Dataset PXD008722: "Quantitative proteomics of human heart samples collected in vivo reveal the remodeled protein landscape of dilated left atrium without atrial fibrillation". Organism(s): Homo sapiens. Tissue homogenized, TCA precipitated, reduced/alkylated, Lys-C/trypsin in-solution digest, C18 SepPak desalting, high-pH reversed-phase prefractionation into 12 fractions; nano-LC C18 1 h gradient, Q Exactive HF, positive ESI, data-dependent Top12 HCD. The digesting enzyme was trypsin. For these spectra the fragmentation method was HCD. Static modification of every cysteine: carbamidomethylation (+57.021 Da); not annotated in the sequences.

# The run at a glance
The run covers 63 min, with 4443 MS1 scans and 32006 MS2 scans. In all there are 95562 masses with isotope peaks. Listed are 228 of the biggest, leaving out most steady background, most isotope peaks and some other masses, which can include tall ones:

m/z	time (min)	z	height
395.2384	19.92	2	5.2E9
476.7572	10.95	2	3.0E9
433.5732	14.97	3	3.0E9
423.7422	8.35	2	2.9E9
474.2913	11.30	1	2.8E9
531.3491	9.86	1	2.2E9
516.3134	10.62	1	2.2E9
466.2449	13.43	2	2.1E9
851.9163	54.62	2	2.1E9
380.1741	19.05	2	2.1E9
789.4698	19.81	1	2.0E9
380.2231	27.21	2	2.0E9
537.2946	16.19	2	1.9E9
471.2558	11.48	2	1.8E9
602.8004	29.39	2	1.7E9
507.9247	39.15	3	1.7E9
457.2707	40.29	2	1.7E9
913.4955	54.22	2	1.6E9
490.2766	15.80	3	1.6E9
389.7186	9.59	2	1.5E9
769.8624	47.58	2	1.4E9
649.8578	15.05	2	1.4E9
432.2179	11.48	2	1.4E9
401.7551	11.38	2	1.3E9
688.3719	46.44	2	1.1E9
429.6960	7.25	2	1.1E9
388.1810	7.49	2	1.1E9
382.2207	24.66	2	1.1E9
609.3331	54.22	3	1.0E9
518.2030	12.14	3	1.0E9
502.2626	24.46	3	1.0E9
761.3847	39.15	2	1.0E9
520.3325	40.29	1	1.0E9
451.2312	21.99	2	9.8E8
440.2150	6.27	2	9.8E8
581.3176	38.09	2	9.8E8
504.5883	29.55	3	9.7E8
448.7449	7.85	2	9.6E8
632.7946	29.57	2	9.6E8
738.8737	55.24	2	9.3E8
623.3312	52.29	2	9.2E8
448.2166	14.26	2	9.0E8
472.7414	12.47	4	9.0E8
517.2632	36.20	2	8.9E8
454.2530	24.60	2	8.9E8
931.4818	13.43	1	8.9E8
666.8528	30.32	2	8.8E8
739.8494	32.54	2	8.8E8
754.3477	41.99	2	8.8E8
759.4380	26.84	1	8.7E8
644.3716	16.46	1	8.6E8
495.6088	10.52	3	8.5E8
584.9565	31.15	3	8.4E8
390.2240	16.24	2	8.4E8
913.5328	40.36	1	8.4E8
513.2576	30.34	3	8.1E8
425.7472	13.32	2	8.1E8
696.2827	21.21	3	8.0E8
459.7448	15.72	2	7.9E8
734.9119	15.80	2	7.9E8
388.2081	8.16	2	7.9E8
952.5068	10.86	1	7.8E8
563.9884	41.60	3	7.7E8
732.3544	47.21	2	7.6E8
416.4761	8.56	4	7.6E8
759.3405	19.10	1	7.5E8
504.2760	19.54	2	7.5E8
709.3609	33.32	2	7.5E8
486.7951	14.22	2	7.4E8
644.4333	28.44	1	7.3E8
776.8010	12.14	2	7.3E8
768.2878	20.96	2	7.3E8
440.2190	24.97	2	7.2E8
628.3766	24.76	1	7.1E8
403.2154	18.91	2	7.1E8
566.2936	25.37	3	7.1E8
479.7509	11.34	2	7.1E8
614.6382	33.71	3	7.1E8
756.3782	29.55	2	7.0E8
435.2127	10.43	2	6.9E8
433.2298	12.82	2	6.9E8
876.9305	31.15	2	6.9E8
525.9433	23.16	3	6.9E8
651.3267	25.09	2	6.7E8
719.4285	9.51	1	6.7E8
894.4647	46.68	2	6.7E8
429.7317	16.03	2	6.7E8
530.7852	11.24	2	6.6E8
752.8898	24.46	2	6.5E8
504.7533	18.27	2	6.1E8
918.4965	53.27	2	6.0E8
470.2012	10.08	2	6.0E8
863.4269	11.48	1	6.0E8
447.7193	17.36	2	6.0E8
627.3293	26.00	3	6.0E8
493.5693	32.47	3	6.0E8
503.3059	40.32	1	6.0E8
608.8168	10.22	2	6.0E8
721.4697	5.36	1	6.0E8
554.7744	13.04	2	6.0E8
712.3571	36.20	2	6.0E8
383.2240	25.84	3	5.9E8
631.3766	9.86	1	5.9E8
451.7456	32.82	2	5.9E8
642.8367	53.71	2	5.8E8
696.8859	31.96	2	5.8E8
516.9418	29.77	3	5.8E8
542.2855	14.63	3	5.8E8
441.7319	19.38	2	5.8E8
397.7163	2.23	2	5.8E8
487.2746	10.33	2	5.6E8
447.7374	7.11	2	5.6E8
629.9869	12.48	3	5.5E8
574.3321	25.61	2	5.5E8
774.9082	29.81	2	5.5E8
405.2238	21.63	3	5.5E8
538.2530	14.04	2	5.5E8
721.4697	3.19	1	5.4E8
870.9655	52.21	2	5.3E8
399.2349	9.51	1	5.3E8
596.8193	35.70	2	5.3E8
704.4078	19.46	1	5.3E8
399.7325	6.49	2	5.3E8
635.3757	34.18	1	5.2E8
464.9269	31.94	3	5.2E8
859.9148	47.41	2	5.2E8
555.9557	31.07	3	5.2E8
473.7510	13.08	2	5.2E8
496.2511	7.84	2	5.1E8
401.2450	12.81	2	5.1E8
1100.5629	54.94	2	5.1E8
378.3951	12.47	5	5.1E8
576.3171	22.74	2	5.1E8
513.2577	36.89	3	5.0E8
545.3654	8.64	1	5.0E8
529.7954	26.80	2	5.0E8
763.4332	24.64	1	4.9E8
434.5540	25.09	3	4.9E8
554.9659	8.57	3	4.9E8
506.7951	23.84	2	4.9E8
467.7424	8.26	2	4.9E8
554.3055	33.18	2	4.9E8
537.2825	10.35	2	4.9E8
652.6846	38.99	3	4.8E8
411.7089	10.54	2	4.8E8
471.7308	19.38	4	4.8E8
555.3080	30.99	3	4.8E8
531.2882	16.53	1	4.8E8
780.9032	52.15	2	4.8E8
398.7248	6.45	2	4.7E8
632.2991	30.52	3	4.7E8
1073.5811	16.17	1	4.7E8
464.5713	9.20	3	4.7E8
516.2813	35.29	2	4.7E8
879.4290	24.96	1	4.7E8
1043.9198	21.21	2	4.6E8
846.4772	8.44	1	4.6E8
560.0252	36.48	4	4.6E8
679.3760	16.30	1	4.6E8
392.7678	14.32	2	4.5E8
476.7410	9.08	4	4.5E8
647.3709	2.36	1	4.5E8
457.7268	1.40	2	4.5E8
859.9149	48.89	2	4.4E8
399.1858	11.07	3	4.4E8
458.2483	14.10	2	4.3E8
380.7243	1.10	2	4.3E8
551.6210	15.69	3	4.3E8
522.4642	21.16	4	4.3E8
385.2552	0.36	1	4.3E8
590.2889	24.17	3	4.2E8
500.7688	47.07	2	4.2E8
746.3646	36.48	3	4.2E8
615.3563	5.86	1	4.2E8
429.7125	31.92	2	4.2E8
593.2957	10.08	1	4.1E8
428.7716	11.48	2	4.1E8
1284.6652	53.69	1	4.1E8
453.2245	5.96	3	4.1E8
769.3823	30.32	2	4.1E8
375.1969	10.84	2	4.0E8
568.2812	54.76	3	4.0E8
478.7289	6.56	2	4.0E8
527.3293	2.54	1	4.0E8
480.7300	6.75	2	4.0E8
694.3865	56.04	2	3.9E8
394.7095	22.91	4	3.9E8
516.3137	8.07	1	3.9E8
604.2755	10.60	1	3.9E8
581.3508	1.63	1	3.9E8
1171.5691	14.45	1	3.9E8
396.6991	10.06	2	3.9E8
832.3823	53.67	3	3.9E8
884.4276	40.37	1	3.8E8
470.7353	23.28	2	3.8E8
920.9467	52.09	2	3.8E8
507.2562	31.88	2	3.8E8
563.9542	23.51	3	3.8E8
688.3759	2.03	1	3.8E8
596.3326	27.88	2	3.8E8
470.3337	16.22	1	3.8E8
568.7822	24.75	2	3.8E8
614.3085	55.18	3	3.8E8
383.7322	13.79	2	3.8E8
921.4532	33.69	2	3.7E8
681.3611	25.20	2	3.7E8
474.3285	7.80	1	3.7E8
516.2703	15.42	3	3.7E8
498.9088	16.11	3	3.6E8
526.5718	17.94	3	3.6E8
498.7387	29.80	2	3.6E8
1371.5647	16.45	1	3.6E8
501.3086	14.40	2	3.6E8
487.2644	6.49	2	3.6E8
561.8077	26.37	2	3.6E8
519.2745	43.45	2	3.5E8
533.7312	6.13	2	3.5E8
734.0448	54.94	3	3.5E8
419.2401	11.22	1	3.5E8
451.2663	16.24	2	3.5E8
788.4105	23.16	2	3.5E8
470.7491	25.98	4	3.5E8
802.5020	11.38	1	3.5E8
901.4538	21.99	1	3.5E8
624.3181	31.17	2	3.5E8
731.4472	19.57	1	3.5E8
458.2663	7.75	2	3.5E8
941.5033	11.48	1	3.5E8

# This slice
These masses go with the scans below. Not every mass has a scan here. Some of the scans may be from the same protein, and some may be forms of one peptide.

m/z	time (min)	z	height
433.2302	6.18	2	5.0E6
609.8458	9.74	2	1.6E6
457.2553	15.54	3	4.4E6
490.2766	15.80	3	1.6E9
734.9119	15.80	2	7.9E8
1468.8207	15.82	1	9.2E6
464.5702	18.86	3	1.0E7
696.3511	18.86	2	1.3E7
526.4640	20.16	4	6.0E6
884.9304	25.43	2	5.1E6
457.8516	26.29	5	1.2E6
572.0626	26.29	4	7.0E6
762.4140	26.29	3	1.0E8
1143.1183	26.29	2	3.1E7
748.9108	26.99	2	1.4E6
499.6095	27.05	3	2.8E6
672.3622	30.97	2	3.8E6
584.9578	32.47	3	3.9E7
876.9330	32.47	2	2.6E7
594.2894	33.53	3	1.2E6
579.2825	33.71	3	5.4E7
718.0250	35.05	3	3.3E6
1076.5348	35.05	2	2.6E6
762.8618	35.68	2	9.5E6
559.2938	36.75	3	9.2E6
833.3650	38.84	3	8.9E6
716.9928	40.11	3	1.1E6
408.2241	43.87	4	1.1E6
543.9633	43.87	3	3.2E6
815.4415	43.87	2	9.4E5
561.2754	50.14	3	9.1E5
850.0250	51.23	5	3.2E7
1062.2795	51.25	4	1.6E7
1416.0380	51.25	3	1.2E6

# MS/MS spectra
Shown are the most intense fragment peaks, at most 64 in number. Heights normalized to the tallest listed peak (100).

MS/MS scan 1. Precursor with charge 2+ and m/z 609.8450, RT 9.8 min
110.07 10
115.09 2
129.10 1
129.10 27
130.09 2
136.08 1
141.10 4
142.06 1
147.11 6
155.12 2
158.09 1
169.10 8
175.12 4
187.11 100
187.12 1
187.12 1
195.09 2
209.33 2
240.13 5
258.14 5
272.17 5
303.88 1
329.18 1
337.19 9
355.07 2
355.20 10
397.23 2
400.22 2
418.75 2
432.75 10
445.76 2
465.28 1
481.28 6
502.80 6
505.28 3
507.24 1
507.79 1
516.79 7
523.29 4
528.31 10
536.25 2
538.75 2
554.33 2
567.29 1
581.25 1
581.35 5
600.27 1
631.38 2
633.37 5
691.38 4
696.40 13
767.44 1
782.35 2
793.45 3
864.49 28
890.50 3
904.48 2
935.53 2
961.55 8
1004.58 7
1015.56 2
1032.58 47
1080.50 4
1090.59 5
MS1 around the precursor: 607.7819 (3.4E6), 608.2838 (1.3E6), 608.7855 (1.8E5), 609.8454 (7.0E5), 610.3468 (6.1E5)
Candidate: KEAAKPAPAPAPA (99%)
Protein: Myosin light chain 4 (MYL4, P12829)
Assignments:
187.11	y2
1032.58	b11
864.49	b9
696.40	b7
432.75	b9(2+)
528.31	b5
355.20	y4
337.19	y4-18
961.55	b10
169.10	y2-18
1004.58	a11
516.79	b11(2+)
481.28	b10(2+)
258.14	b2
240.13	b2-18
1090.59	y12
691.38	y8
523.29	y6
890.50	y10
793.45	b8
505.28	int. PAPAPA
445.76	y10(2+)
400.22	b4
397.23	b8(2+)
1015.56	b11-17
329.18	b3
507.79	b11-18(2+)

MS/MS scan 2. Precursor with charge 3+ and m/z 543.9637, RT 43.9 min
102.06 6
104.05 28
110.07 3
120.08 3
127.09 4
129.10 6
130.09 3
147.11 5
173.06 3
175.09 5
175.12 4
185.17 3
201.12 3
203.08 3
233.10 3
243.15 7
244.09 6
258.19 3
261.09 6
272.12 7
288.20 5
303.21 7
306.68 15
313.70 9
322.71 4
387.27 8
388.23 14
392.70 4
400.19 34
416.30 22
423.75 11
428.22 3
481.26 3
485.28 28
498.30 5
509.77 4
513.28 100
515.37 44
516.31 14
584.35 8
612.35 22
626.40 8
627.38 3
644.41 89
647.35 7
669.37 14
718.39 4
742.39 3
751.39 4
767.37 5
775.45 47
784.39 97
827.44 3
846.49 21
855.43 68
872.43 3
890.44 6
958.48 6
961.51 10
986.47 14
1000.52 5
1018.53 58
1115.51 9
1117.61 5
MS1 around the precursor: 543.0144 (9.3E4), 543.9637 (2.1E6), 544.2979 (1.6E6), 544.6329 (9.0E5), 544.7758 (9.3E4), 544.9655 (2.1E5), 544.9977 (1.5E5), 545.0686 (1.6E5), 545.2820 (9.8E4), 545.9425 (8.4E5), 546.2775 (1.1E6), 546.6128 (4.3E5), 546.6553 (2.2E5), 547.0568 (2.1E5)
Candidate: RENIVGDAMEVLRK (99%)
Protein: Probable E3 ubiquitin-protein ligase HERC4 (HERC4, Q5GLZ8)
Assignments:
513.28	b4
784.39	b7
644.41	y5
855.43	b8
1018.53	y9
775.45	y6
515.37	y4
400.19	b3
104.05	immonium M
485.28	a4
612.35	b5
416.30	y3
846.49	y7
306.68	b5(2+)
669.37	b6
388.23	y6(2+)
986.47	b9
423.75	y7(2+)
961.51	y8
1115.51	b10
313.70	y5-18(2+)
626.40	y5-18
584.35	a5
303.21	y2
272.12	int. VGD
102.06	immonium E
958.48	a9
129.10	y1-18
244.09	int. EN
261.09	int. ME
175.09	int. AM-28
767.37	b7-17
1000.52	y9-18
498.30	int. EVLR
1117.61	y10
147.11	y1
509.77	y9(2+)
322.71	y5(2+)
392.70	b7(2+)
258.19	y4(2+)
742.39	b13(2+)
481.26	y8(2+)
173.06	int. GD
827.44	a8
627.38	y5-17
130.09	y1-17
233.10	int. ME-28
428.22	b8(2+)
203.08	int. AM

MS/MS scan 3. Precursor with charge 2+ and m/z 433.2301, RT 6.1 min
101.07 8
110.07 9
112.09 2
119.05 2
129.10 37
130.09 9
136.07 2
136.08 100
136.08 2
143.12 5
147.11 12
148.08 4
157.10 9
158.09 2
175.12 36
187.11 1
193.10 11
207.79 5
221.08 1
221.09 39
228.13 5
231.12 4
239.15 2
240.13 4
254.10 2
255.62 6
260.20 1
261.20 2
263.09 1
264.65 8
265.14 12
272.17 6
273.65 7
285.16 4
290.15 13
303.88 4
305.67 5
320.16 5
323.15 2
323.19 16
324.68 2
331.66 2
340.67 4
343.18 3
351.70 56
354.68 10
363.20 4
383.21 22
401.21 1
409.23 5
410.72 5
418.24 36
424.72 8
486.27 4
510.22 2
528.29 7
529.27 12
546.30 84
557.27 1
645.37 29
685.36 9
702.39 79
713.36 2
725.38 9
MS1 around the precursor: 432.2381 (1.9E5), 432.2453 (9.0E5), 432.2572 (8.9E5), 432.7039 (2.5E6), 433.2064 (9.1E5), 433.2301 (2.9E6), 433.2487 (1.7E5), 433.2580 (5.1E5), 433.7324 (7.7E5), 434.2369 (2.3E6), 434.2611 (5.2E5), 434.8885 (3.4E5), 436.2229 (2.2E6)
Candidate: YGVQKDR (99%)
Protein: Src substrate cortactin (CTTN, Q14247)
Assignments:
136.08	immonium Y
546.30	y4
702.39	y6
351.70	y6(2+)
221.09	b2
129.10	int. GV-28
418.24	y3
175.12	y1
645.37	y5
323.19	y5(2+)
290.15	y2
529.27	y4-17
265.14	y4-17(2+)
193.10	a2
685.36	y6-17
157.10	int. GV
101.07	immonium Q
264.65	y4-18(2+)
424.72	precursor-17(2+)
528.29	y4-18
273.65	y4(2+)
228.13	int. VQ
320.16	b3
285.16	int. GVQ
343.18	y6-17(2+)
112.09	immonium R-17
158.09	y1-17
401.21	y3-17

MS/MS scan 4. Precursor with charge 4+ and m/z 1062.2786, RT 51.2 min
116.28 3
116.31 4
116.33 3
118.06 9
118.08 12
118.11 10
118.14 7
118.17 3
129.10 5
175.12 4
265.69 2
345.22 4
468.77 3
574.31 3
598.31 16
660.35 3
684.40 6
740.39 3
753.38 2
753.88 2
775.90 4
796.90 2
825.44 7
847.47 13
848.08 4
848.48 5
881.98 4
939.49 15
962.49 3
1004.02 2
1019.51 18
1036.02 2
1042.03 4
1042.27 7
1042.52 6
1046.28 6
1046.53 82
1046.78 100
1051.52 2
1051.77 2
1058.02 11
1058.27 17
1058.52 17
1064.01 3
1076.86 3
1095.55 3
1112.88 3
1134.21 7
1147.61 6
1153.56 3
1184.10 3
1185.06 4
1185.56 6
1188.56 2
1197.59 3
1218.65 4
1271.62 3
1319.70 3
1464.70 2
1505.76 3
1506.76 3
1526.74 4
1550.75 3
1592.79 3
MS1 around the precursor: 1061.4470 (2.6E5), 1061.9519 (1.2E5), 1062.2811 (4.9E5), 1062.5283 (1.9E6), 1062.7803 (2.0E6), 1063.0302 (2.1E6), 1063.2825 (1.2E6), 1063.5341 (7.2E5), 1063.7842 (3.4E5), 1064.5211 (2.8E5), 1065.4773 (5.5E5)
Candidate: KPRPTRAEGSDVANAVLDGADCIM[+15.9949]LSGETAKGDYPLEAVR (90%)
Protein: Pyruvate kinase PKM (PKM, P14618)
Assignments:
1019.51	y9
1058.27	precursor-17(4+) M+1
1058.52	precursor-17(4+) M+2
598.31	b11(2+)
939.49	b18(2+)
847.47	y7
1058.02	precursor-17(4+)
825.44	b16(2+)
684.40	y6
1185.56	y22(2+) M+1
1147.61	y10
1046.28	precursor-64(4+)
881.98	b17(2+)
175.12	y1
1218.65	y11
345.22	y3
1185.06	y22(2+)
775.90	b15(2+)
1592.79	y15
1506.76	y14 M+1
468.77	b8(2+)
1319.70	y12
1505.76	y14
574.31	y10(2+)
740.39	b14(2+)
962.49	y8
660.35	y12(2+)
1197.59	b23(2+)
796.90	y15(2+)
753.88	y14(2+) M+1
753.38	y14(2+)

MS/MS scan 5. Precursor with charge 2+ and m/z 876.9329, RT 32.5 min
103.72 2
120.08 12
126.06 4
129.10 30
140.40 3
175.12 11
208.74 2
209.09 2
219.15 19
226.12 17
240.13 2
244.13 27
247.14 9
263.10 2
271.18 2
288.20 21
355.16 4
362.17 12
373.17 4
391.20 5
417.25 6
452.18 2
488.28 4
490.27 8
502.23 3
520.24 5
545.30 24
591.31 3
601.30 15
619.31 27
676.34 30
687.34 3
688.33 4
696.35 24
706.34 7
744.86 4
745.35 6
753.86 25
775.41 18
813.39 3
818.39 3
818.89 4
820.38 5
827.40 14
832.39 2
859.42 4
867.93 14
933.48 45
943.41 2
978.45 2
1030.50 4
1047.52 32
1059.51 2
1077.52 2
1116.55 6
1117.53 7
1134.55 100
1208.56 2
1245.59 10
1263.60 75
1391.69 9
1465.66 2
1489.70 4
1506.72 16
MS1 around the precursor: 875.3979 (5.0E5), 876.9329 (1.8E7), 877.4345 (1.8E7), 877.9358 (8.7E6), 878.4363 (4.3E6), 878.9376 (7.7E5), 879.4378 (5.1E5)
Candidate: VFDKESNGTVMGAELR (99%)
Protein: Myosin light chain 4 (MYL4, P12829)
Assignments:
1134.55	y11
1263.60	y12
933.48	y9
1047.52	y10
676.34	y6
244.13	int. DK
619.31	b5
753.86	y14(2+)
696.35	y13(2+)
545.30	y5
288.20	y2
219.15	a2
775.41	y7
1506.72	y14
601.30	b5-18
867.93	precursor-18(2+)
827.40	y15(2+)
362.17	b3
120.08	immonium F
175.12	y1
1245.59	y12-18
247.14	b2
1391.69	y13
490.27	b4
1117.53	y11-17
706.34	b6
417.25	y3
1116.55	y11-18
745.35	y14-17(2+)
520.24	int. FDKE
391.20	int. FDK
820.38	b7
744.86	y14-18(2+)
818.89	y15-17(2+)
1489.70	y14-17
488.28	y4
688.33	b6-18
1030.50	y10-17
818.39	y15-18(2+)
687.34	y13-18(2+)
591.31	a5
978.45	b9
1465.66	b14
1208.56	b11
1077.52	b10
1059.51	b10-18
263.10	int. FD
271.18	y2-17

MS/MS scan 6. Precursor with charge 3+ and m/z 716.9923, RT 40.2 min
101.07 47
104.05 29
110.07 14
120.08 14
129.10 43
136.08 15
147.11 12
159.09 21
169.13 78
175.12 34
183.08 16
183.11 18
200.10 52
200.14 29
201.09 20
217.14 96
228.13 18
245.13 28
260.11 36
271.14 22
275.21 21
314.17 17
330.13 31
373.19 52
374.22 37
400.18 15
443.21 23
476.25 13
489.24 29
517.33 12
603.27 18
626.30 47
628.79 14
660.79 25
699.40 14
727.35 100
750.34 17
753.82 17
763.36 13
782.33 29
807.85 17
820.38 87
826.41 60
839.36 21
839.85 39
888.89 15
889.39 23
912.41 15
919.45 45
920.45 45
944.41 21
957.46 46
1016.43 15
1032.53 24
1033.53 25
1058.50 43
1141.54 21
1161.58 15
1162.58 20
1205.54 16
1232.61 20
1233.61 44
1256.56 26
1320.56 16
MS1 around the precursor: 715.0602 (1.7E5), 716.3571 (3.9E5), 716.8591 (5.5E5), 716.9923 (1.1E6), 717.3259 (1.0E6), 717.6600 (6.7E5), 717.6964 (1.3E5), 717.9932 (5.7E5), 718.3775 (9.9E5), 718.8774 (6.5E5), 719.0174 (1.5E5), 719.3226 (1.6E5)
Candidate: IMQVNGWDM[+15.9949]TMVTHDQAR (99%)
Protein: Tax1-binding protein 3 (TAX1BP3, O14907)
Assignments:
727.35	y6
217.14	a2
826.41	y7
373.19	b3
200.10	int. QA
626.30	y5
101.07	immonium Q
957.46	y8
1058.50	y9
374.22	y3
260.11	int. MQ
175.12	y1
200.14	int. QV-28
489.24	y4
104.05	immonium M
782.33	y13(2+)
245.13	b2
1256.56	y11-64
660.79	y11(2+)
889.39	y15(2+) M+1
271.14	int. VNG
944.41	y16-17(2+)
1141.54	y10-64
159.09	immonium W
839.36	y14(2+)
603.27	y10(2+)
228.13	int. QV
750.34	y13-64(2+)
753.82	y12(2+)
1205.54	y10
1320.56	y11
888.89	y15(2+)
110.07	immonium H
628.79	y11-64(2+)

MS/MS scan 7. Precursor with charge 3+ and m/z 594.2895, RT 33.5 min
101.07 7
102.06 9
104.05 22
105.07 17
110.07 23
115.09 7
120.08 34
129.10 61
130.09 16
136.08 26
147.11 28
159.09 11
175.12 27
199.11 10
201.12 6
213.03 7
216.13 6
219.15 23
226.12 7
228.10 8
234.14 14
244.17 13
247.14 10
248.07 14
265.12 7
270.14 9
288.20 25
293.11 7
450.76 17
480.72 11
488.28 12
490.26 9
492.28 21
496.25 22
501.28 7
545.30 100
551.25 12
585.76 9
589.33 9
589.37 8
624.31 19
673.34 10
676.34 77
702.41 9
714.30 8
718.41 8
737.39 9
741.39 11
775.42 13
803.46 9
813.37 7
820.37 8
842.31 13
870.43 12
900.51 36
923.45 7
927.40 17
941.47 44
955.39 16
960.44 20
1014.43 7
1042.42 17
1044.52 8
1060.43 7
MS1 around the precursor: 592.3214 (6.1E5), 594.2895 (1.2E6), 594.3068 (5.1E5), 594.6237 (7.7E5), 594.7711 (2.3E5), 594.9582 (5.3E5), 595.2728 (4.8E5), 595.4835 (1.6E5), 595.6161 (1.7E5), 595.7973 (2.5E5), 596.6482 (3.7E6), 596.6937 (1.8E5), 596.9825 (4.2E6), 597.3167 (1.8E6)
Against scan 5, the neutral mass is about 28.00 Da heavier. The peaks in common include scan 5's b2, b4, y1, y2, y4, y5, y6 and y7.
Candidate: VFDKESNGT[+27.9949]VMGAELR (55%); or VFDKES[+27.9949]NGTVMGAELR (25%); or VFDK[+27.9949]ESNGTVMGAELR (5%); or other (15%)
The fragments leave the site open.
Protein: Myosin light chain 4 (MYL4, P12829)
Assignments for the leading candidate:
545.30	y5
676.34	y6
120.08	immonium F
175.12	y1
288.20	y2
219.15	a2
104.05	immonium M
775.42	y7
488.28	y4
247.14	b2
490.26	b4
102.06	immonium E

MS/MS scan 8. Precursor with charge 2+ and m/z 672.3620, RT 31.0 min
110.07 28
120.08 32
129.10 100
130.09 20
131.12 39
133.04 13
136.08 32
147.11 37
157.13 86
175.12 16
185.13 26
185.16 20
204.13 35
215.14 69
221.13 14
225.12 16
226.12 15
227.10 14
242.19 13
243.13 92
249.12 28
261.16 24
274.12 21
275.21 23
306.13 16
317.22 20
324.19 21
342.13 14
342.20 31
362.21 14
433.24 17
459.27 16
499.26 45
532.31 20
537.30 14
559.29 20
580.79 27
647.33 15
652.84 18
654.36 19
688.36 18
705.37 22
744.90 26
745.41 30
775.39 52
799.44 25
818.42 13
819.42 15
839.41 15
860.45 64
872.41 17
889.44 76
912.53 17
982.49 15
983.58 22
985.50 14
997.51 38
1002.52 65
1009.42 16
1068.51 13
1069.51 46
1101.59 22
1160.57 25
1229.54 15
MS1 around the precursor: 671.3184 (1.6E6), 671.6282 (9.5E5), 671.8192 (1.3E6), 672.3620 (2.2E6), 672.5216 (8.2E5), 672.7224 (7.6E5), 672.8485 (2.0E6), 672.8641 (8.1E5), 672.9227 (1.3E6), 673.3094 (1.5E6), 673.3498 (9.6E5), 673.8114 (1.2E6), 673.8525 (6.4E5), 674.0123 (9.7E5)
Candidate: ELVLNGADTAVNK (99%)
Protein: Probable E3 ubiquitin-protein ligase HERC4 (HERC4, Q5GLZ8)
Assignments:
129.10	y1-18
243.13	b2
889.44	y9
215.14	a2
1002.52	y10
775.39	y8
147.11	y1
342.20	b3
261.16	y2
1101.59	y11
324.19	b3-18
130.09	y1-17
532.31	y5
872.41	y9-17
225.12	b2-18
647.33	y6
985.50	y10-17

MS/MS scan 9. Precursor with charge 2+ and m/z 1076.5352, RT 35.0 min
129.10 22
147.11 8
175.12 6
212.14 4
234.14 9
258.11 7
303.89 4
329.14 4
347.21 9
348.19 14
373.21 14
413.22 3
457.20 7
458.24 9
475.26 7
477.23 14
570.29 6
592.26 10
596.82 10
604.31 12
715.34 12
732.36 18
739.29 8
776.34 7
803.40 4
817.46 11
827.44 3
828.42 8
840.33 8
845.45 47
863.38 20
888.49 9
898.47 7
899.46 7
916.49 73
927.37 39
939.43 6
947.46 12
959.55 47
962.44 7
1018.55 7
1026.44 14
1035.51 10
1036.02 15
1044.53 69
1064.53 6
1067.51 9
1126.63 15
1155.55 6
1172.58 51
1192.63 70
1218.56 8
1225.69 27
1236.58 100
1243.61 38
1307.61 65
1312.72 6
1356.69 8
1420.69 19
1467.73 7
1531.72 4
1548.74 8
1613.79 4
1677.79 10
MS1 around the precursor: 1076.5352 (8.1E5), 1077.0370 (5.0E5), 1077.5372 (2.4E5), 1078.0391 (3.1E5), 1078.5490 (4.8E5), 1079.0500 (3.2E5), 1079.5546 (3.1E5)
Candidate: KFAQEQIAPLVSTM[+15.9949]DENSK (99%)
Protein: Short/branched chain specific acyl-CoA dehydrogenase, mitochondrial (ACADSB, P45954)
Assignments:
1236.58	y11
916.49	b8
1044.53	precursor-64(2+)
1307.61	y12
1172.58	y11-64
845.45	b7
927.37	y8
1243.61	y12-64
1225.69	b11
129.10	y1-18
863.38	y8-64
1420.69	y13
732.36	b6
1126.63	b10
1026.44	y9
477.23	y4
348.19	y3
604.31	b5
715.34	b6-17
817.46	a7
592.26	y5
1677.79	y15
234.14	y2
347.21	b3
458.24	b4-17
888.49	a8
828.42	b7-17
739.29	y6
840.33	y7
1356.69	y13-64
1548.74	y14
1218.56	y11-18
147.11	y1
899.46	b8-17
475.26	b4
776.34	y7-64
258.11	int. QE
457.20	int. AQEQ
962.44	y9-64
898.47	b8-18
1312.72	b12
1531.72	y14-17
329.14	int. AQE
1613.79	y15-64
827.44	b7-18

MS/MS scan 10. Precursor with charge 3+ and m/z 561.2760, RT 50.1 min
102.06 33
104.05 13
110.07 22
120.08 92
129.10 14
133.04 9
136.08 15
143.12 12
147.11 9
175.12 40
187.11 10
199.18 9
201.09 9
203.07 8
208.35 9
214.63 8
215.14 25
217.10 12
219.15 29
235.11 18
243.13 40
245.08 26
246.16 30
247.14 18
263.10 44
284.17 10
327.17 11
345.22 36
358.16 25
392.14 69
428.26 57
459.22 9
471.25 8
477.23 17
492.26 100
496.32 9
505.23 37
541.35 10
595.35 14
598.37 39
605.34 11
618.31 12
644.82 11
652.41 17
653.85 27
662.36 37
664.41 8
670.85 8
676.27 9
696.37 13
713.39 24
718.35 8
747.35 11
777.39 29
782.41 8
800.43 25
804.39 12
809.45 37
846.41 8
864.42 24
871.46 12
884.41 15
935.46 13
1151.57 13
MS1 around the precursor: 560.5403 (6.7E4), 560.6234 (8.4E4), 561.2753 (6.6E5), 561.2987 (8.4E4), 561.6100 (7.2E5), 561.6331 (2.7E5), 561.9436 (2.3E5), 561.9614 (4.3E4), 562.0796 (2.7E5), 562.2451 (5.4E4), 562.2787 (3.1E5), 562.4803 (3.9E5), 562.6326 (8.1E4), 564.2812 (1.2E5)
Candidate: FDEILEASDGIM[+15.9949]VAR (99%)
Protein: Pyruvate kinase PKM (PKM, P14618)
Assignments:
492.26	y4
120.08	immonium F
392.14	b3
428.26	y4-64
263.10	b2
243.13	int. EI
175.12	y1
598.37	y6-64
662.36	y6
505.23	b4
345.22	y3
102.06	immonium E
246.16	y2
777.39	y7
245.08	int. DE
215.14	int. EI-28
800.43	y8-64
358.16	int. DEI
713.39	y7-64
864.42	y8
235.11	a2
477.23	a4
935.46	y9
104.05	immonium M
618.31	b5
871.46	y9-64
747.35	b6
605.34	y5
541.35	y5-64
459.22	y9-18(2+)
201.09	int. EA
203.07	int. SD
846.41	y8-18
471.25	int. DEIL

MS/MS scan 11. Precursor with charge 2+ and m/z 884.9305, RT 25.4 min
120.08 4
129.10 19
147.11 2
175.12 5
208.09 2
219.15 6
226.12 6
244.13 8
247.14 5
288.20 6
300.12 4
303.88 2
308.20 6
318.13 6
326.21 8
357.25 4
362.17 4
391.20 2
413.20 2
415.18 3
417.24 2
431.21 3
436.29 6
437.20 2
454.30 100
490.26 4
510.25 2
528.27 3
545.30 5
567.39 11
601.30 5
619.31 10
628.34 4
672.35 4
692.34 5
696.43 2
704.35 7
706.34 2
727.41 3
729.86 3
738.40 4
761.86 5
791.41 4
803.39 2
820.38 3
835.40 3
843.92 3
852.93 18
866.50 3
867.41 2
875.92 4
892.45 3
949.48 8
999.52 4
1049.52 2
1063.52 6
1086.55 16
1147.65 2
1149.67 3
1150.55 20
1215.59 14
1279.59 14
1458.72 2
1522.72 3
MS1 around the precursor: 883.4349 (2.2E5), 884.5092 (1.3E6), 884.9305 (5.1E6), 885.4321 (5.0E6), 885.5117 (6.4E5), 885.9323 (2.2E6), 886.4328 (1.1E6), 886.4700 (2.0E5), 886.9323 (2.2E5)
Against scan 5, this peptide measures about 16.00 Da heavier. The peaks in common include that scan's b4, b5, b6, b7, y1, y2, y3 and y5. Shifted by that mass: that scan's y6 to 692.34, y7 to 791.41, y9 to 949.48, y10 to 1063.52, y11 to 1150.55.
Candidate: VFDKESNGTVM[+15.9949]GAELR (99%)
Protein: Myosin light chain 4 (MYL4, P12829)
Assignments:
1150.55	y11
852.93	precursor-64(2+)
1086.55	y11-64
1279.59	y12
1215.59	y12-64
619.31	b5
949.48	y9
704.35	y13(2+)
219.15	a2
288.20	y2
1063.52	y10
692.34	y6
545.30	y5
247.14	b2
761.86	y14(2+)
601.30	b5-18
175.12	y1
999.52	y10-64
120.08	immonium F
875.92	precursor-18(2+)
672.35	y13-64(2+)
490.26	b4
791.41	y7
362.17	b3
628.34	y6-64
729.86	y14-64(2+)
727.41	y7-64
835.40	y15(2+)
892.45	y8
1522.72	y14
820.38	b7
417.24	y3
803.39	y15-64(2+)
706.34	b6
1458.72	y14-64
391.20	int. FDK

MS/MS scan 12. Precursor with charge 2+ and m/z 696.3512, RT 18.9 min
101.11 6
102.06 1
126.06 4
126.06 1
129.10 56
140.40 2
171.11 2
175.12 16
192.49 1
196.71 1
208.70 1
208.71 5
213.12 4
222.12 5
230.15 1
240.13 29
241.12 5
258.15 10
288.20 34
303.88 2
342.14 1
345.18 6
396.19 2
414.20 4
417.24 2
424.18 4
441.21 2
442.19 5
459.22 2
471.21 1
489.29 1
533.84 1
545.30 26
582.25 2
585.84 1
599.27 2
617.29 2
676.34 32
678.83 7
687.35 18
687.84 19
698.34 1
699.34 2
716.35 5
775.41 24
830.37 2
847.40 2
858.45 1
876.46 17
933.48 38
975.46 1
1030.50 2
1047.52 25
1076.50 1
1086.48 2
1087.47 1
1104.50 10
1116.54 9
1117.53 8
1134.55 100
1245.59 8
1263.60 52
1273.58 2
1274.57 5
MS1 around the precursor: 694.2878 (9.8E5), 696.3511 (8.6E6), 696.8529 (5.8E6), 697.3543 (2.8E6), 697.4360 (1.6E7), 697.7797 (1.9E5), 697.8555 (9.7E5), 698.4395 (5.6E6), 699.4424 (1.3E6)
Compared with scan 5, the neutral mass is about 361.16 Da lighter. The peaks in common include scan 5's y3, y5, y6, y7, y9, y10, y11 and y12. Moved by the same mass: that scan's b5 to 258.15 (b2 here), b6 to 345.18 (b3 here), b7 to 459.22 (b4 here), b9 to 617.29 (b6 here), b10 to 716.35 (b7 here).
Candidate: KESNGTVMGAELR (99%)
Protein: Myosin light chain 4 (MYL4, P12829)
Assignments:
1134.55	y11
1263.60	y12
933.48	y9
288.20	y2
676.34	y6
240.13	b2-18
545.30	y5
1047.52	y10
775.41	y7
687.84	precursor-17(2+)
687.35	precursor-18(2+)
876.46	y8
175.12	y1
1104.50	b11
258.15	b2
1116.54	y11-18
1245.59	y12-18
1117.53	y11-17
101.11	a1
345.18	b3
241.12	b2-17
716.35	b7
442.19	b4-17
1030.50	y10-17
459.22	b4
1086.48	b11-18
599.27	b6-18
617.29	b6
847.40	b8
417.24	y3
830.37	b8-17
441.21	b4-18
698.34	b7-18
975.46	b10
1076.50	a11
1087.47	b11-17
858.45	y8-18
102.06	immonium E
230.15	a2

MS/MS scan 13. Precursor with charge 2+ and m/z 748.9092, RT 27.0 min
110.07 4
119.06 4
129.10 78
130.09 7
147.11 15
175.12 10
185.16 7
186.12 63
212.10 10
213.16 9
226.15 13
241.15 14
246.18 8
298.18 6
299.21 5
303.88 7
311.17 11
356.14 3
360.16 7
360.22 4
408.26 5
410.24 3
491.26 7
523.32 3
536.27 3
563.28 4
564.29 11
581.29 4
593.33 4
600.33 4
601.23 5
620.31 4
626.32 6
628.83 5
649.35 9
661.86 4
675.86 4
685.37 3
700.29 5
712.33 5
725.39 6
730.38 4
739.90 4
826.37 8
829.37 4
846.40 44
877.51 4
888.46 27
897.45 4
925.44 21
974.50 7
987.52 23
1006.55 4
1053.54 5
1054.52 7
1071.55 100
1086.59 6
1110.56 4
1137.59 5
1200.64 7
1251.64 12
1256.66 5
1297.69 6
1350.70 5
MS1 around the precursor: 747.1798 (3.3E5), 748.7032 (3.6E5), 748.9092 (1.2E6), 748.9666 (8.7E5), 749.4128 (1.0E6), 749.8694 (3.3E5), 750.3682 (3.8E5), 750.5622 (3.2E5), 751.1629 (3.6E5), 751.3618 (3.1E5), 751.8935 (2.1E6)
Candidate: [+27.9949]-VLGKPKPEEMNVK (85%); or other (15%)
Protein: Myosin light chain 4 (MYL4, P12829)
Assignments:
1071.55	y9
129.10	y1-18
186.12	int. GK
846.40	y7
147.11	y1
241.15	b2
226.15	int. KP
1251.64	b11
213.16	a2
246.18	y2
130.09	y1-17
1054.52	y9-17
974.50	y8
491.26	y4
626.32	b11(2+)
298.18	b3
1053.54	y9-18
712.33	int. PKPEEM
1256.66	y11
700.29	int. PEEMNV
1137.59	b10
628.83	y11(2+)
408.26	b4-18
299.21	int. LGK
1350.70	b12
601.23	int. PEEMN
620.31	y5
360.22	y3
1006.55	b9
829.37	y7-17
600.33	y10(2+)
739.90	precursor-18(2+)
877.51	b8
675.86	b12(2+)
581.29	int. PKPEE
685.37	y12(2+)
523.32	b5
356.14	int. PEE
536.27	y9(2+)

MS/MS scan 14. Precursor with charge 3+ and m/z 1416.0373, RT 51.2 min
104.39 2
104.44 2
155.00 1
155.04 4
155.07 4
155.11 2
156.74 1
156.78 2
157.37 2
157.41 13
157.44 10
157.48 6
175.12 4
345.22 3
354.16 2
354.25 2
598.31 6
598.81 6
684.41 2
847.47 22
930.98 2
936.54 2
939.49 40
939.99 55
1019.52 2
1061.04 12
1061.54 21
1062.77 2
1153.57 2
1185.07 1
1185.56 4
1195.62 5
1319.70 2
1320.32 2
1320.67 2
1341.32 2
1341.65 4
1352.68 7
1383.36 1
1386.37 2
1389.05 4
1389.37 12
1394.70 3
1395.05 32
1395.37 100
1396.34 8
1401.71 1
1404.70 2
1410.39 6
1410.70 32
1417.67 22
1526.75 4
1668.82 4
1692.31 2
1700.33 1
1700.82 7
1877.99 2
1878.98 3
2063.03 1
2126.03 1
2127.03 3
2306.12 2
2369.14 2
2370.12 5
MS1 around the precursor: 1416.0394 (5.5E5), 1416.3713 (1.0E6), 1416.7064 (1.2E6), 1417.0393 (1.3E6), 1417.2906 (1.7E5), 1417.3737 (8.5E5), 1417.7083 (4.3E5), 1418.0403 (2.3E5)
Same neutral mass as scan 4, at another charge and at about the same time. Shared peaks include that scan's b18(2+), y1, y3, y6, y7, y9, y12 and y22(2+).
Candidate: KPRPTRAEGSDVANAVLDGADCIM[+15.9949]LSGETAKGDYPLEAVR (90%)
Protein: Pyruvate kinase PKM (PKM, P14618)
Assignments:
939.99	b18(2+) M+1
939.49	b18(2+)
847.47	y7
1061.54	b21(2+) M+1
1061.04	b21(2+)
598.81	b11(2+) M+1
598.31	b11(2+)
1195.62	b11
175.12	y1
345.22	y3
2127.03	y19 M+1
1878.98	b18 M+1
1394.70	precursor-64(3+)
1019.52	y9
930.98	b18-17(2+)
684.41	y6
1877.99	b18
936.54	b8
1319.70	y12
1185.07	y22(2+)
1700.33	b33(2+)
2126.03	y19

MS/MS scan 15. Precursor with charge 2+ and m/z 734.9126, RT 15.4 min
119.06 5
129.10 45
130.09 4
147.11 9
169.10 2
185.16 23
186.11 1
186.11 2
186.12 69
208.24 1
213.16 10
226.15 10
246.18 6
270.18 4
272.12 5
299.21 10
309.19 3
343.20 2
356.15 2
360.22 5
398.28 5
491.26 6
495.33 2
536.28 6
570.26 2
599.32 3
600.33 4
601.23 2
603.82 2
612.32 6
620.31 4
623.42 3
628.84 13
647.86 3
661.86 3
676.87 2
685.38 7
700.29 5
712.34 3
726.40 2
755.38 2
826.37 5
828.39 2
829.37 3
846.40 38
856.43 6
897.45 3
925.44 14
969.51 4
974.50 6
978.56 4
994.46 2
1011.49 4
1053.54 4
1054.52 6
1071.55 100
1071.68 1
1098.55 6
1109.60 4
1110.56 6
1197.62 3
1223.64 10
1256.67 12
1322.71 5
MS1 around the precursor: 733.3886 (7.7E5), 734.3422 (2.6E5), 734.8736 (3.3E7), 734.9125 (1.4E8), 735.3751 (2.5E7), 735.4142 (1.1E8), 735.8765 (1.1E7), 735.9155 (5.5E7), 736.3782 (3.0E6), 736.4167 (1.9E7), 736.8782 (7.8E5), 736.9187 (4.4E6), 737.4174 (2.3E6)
Relative to scan 13, the neutral mass is about 27.99 Da lighter. The peaks in common include that scan's y7, y8, y9, y9(2+), y10(2+), y11, y11(2+) and y12(2+). Moved by the same mass: scan 13's b2 to 213.16, b3 to 270.18, b5 to 495.33, b9 to 978.56, b10 to 1109.60.
Candidate: VLGKPKPEEMNVK (99%)
Protein: Myosin light chain 4 (MYL4, P12829)
Assignments:
1071.55	y9
186.12	int. GK
129.10	y1-18
846.40	y7
185.16	a2
628.84	y11(2+)
1256.67	y11
213.16	b2
299.21	int. LGK
226.15	int. KP
1223.64	b11
147.11	y1
685.38	y12(2+)
612.32	b11(2+)
974.50	y8
536.28	y9(2+)
491.26	y4
1054.52	y9-17
246.18	y2
1322.71	b12
398.28	b4
360.22	y3
700.29	int. PEEMNV
1053.54	y9-18
620.31	y5
978.56	b9
270.18	b3
130.09	y1-17
600.33	y10(2+)
1109.60	b10
712.34	int. PKPEEM
661.86	b12(2+)
623.42	b6
829.37	y7-17
601.23	int. PEEMN
356.15	int. PEE
343.20	y3-17
726.40	precursor-17(2+)
676.87	y12-17(2+)
828.39	y7-18
603.82	b11-17(2+)
495.33	b5

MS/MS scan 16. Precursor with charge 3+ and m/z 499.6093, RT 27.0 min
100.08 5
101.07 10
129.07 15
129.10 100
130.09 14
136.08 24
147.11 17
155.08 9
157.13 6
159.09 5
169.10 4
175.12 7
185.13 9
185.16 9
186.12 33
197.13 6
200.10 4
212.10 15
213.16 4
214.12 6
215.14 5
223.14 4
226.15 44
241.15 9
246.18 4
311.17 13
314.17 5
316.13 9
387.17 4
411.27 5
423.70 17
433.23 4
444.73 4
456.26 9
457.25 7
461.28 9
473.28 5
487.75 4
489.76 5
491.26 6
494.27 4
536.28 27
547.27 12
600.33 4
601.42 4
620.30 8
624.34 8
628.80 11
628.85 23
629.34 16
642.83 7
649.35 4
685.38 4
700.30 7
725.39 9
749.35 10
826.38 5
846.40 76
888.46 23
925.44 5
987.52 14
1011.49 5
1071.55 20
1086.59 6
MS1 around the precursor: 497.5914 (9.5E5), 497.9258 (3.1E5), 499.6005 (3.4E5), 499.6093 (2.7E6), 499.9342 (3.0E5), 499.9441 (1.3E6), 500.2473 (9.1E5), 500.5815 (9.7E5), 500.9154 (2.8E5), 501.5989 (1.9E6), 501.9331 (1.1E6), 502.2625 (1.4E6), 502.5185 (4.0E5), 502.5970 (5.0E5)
Same neutral mass as scan 13, at another charge and at about the same time. Recurring here: that scan's y2, y4, y5, y7, y9, y9(2+), y10(2+) and y12(2+).
Candidate: [+27.9949]-VLGKPKPEEMNVK (80%); or other (20%)
Protein: Myosin light chain 4 (MYL4, P12829), if the peptide is right
Assignments:
129.10	y1-18
846.40	y7
536.28	y9(2+)
1071.55	y9
423.70	y7(2+)
147.11	y1
130.09	y1-17
749.35	y6
241.15	b2
620.30	y5
457.25	y12(3+)
700.30	int. PEEMNV
491.26	y4
411.27	int. GKPK
100.08	a1
213.16	a2
246.18	y2
600.33	y10(2+)
685.38	y12(2+)
487.75	y8(2+)
223.14	b2-18

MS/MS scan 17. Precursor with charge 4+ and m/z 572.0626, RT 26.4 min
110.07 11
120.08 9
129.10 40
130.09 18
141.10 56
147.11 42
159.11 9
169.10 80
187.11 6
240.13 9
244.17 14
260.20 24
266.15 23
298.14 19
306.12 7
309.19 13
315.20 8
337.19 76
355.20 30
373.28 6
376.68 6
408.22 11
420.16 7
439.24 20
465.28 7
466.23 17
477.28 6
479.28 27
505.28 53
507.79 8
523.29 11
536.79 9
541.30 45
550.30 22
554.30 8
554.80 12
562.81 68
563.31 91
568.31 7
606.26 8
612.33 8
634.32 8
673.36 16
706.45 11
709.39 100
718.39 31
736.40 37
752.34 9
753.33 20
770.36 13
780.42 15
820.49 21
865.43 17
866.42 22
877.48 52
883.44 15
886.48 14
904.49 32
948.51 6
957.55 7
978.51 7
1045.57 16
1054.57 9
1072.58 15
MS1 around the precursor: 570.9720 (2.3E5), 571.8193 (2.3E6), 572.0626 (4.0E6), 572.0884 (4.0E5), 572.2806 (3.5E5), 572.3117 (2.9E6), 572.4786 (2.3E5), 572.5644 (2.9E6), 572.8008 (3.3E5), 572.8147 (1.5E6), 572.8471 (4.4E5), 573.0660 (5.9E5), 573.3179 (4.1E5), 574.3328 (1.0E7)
Candidate: EAAKPAPAPAPAPAPAPAPAPEAPK (99%)
Protein: Myosin light chain 4 (MYL4, P12829)
Assignments:
709.39	y7
169.10	int. PA
337.19	int. PAPA
141.10	int. PA-28
505.28	int. PAPAPA
877.48	y9
541.30	y5
147.11	y1
129.10	y1-18
736.40	b8
904.49	b10
718.39	b8-18
355.20	y7(2+)
266.15	int. PAP
550.30	b6-18
439.24	y9(2+)
298.14	int. APE
130.09	y1-17
466.23	int. PAPEA
1045.57	y11
780.42	y8
1072.58	b12
244.17	y2
886.48	b10-18
408.22	b9-18(2+)
523.29	y11(2+)
536.79	b12(2+)
1054.57	b12-18
240.13	b5-18(2+)
315.20	y3
612.33	y6
568.31	b6
948.51	y10

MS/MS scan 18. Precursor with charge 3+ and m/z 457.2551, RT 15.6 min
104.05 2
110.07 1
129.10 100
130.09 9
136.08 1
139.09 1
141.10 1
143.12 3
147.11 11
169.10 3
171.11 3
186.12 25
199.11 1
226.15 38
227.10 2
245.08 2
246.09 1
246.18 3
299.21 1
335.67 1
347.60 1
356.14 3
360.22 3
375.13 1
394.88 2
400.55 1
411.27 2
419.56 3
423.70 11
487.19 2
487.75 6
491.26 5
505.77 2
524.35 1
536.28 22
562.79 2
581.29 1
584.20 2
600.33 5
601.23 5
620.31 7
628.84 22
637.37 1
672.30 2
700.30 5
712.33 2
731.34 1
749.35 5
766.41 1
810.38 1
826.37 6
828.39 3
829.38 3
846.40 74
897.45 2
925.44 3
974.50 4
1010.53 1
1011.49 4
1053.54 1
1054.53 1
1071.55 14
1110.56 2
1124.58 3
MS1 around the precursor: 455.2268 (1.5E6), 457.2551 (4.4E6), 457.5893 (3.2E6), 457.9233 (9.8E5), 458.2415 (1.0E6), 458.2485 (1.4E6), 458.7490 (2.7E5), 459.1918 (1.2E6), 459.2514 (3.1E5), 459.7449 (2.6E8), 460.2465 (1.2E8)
Against scan 15, the neutral mass is about 99.07 Da lighter. The peaks in common include scan 15's y4, y5, y7, y8, y9, y9(2+), y10(2+) and y11(2+). Shifted by that mass: that scan's b3 to 171.11 (b2 here), b4 to 299.21 (b3 here), b6 to 524.35 (b5 here), b10 to 1010.53 (b9 here), b11 to 1124.58 (b10 here).
Candidate: LGKPKPEEMNVK (99%)
Protein: Myosin light chain 4 (MYL4, P12829)
Assignments:
129.10	y1-18
846.40	y7
226.15	int. KP
186.12	int. GK
536.28	y9(2+)
628.84	y11(2+)
1071.55	y9
423.70	y7(2+)
147.11	y1
130.09	y1-17
620.31	y5
487.75	y8(2+)
700.30	int. PEEMNV
749.35	y6
600.33	y10(2+)
601.23	int. PEEMN
491.26	y4
974.50	y8
356.14	int. PEE
829.38	y7-17
246.18	y2
360.22	y3
419.56	y11(3+)
828.39	y7-18
1124.58	b10
171.11	b2
143.12	a2
411.27	int. GKPK
562.79	b10(2+)
227.10	int. PE
487.19	int. PEEM
104.05	immonium M
712.33	int. PKPEEM
505.77	b9(2+)
581.29	int. PKPEE
1010.53	b9
141.10	b3-18(2+)
1053.54	y9-18
246.09	int. MN
199.11	int. PE-28
400.55	y10(3+)
299.21	b3
375.13	int. EMN
524.35	b5
1054.53	y9-17
731.34	y6-18

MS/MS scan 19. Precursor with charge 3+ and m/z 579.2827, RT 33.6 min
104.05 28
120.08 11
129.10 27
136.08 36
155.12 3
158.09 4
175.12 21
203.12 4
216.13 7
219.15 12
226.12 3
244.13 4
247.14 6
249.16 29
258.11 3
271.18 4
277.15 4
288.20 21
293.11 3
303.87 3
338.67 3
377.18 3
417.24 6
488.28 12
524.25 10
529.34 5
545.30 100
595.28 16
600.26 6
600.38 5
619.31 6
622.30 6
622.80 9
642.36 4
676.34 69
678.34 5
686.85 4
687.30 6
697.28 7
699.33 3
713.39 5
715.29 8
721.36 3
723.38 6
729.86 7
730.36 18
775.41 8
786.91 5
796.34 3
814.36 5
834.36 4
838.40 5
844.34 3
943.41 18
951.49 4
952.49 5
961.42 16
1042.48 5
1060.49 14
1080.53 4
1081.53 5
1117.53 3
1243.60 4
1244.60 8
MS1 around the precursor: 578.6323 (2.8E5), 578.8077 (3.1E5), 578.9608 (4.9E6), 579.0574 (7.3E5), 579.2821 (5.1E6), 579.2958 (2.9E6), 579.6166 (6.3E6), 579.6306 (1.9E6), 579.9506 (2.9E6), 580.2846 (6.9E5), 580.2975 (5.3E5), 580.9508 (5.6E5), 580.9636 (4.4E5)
Compared with scan 5, the neutral mass is about 17.02 Da lighter. Shared peaks include scan 5's b5, y1, y2, y3, y4, y5, y6 and y7. Shifted by that mass: that scan's b9 to 961.42, b10 to 1060.49, y11 to 1117.53.
Candidate: VFDKESN[-17.0265]GTVMGAELR (70%); or other (30%)
Protein: Myosin light chain 4 (MYL4, P12829), if the peptide is right
Assignments:
545.30	y5
676.34	y6
104.05	immonium M
175.12	y1
288.20	y2
943.41	b9-18
961.42	b9
1060.49	b10
219.15	a2
488.28	y4
120.08	immonium F
775.41	y7
216.13	int. DK-28
619.31	b5
417.24	y3
247.14	b2
1042.48	b10-18
271.18	y2-17
244.13	int. DK
158.09	y1-17
1117.53	y11
258.11	int. GAE
338.67	y6(2+)

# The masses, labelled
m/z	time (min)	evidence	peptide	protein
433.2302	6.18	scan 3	YGVQKDR	CTTN
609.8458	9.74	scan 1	KEAAKPAPAPAPA	MYL4
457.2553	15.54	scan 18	LGKPKPEEMNVK	MYL4
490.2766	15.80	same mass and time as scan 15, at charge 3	VLGKPKPEEMNVK	MYL4
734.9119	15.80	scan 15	VLGKPKPEEMNVK	MYL4
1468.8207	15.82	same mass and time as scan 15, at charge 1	VLGKPKPEEMNVK	MYL4
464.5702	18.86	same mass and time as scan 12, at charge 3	KESNGTVMGAELR	MYL4
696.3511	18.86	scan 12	KESNGTVMGAELR	MYL4
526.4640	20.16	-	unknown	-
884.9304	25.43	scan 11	VFDKESNGTVM[+15.9949]GAELR	MYL4
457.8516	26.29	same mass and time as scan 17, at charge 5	EAAKPAPAPAPAPAPAPAPAPEAPK	MYL4
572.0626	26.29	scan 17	EAAKPAPAPAPAPAPAPAPAPEAPK	MYL4
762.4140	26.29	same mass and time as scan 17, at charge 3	EAAKPAPAPAPAPAPAPAPAPEAPK	MYL4
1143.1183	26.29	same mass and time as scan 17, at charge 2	EAAKPAPAPAPAPAPAPAPAPEAPK	MYL4
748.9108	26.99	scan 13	[+27.9949]-VLGKPKPEEMNVK	MYL4
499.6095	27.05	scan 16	[+27.9949]-VLGKPKPEEMNVK (uncertain)	MYL4, if the peptide is right
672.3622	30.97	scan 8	ELVLNGADTAVNK	HERC4
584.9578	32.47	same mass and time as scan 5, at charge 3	VFDKESNGTVMGAELR	MYL4
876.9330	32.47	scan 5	VFDKESNGTVMGAELR	MYL4
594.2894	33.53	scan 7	VFDKESNGT[+27.9949]VMGAELR (site uncertain)	MYL4
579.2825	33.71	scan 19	VFDKESN[-17.0265]GTVMGAELR (uncertain)	MYL4, if the peptide is right
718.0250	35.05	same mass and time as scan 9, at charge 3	KFAQEQIAPLVSTM[+15.9949]DENSK	ACADSB
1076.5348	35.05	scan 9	KFAQEQIAPLVSTM[+15.9949]DENSK	ACADSB
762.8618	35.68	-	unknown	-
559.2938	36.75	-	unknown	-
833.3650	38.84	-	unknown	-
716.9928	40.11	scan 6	IMQVNGWDM[+15.9949]TMVTHDQAR	TAX1BP3
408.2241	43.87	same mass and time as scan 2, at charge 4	RENIVGDAMEVLRK	HERC4
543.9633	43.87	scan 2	RENIVGDAMEVLRK	HERC4
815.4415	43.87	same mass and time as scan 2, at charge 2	RENIVGDAMEVLRK	HERC4
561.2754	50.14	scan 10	FDEILEASDGIM[+15.9949]VAR	PKM
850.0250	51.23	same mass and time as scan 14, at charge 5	KPRPTRAEGSDVANAVLDGADCIM[+15.9949]LSGETAKGDYPLEAVR	PKM
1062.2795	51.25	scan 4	KPRPTRAEGSDVANAVLDGADCIM[+15.9949]LSGETAKGDYPLEAVR	PKM
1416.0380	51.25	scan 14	KPRPTRAEGSDVANAVLDGADCIM[+15.9949]LSGETAKGDYPLEAVR	PKM

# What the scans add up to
- Scans 1, 5, 7, 11, 12, 13, 15, 17 and 18: 6 peptides of Myosin light chain 4 (MYL4, P12829). These scans cover residues 10-35, 97-109 and 141-156 of its 197 residues. Scans 16 and 19 may belong here too.
- Scans 2 and 8: 2 peptides of Probable E3 ubiquitin-protein ligase HERC4 (HERC4, Q5GLZ8). These scans cover residues 715-728 and 878-890 of its 1057 residues.
- Scans 4, 10 and 14: 2 peptides of Pyruvate kinase PKM (PKM, P14618). These scans cover residues 280-294 and 337-376 of its 531 residues.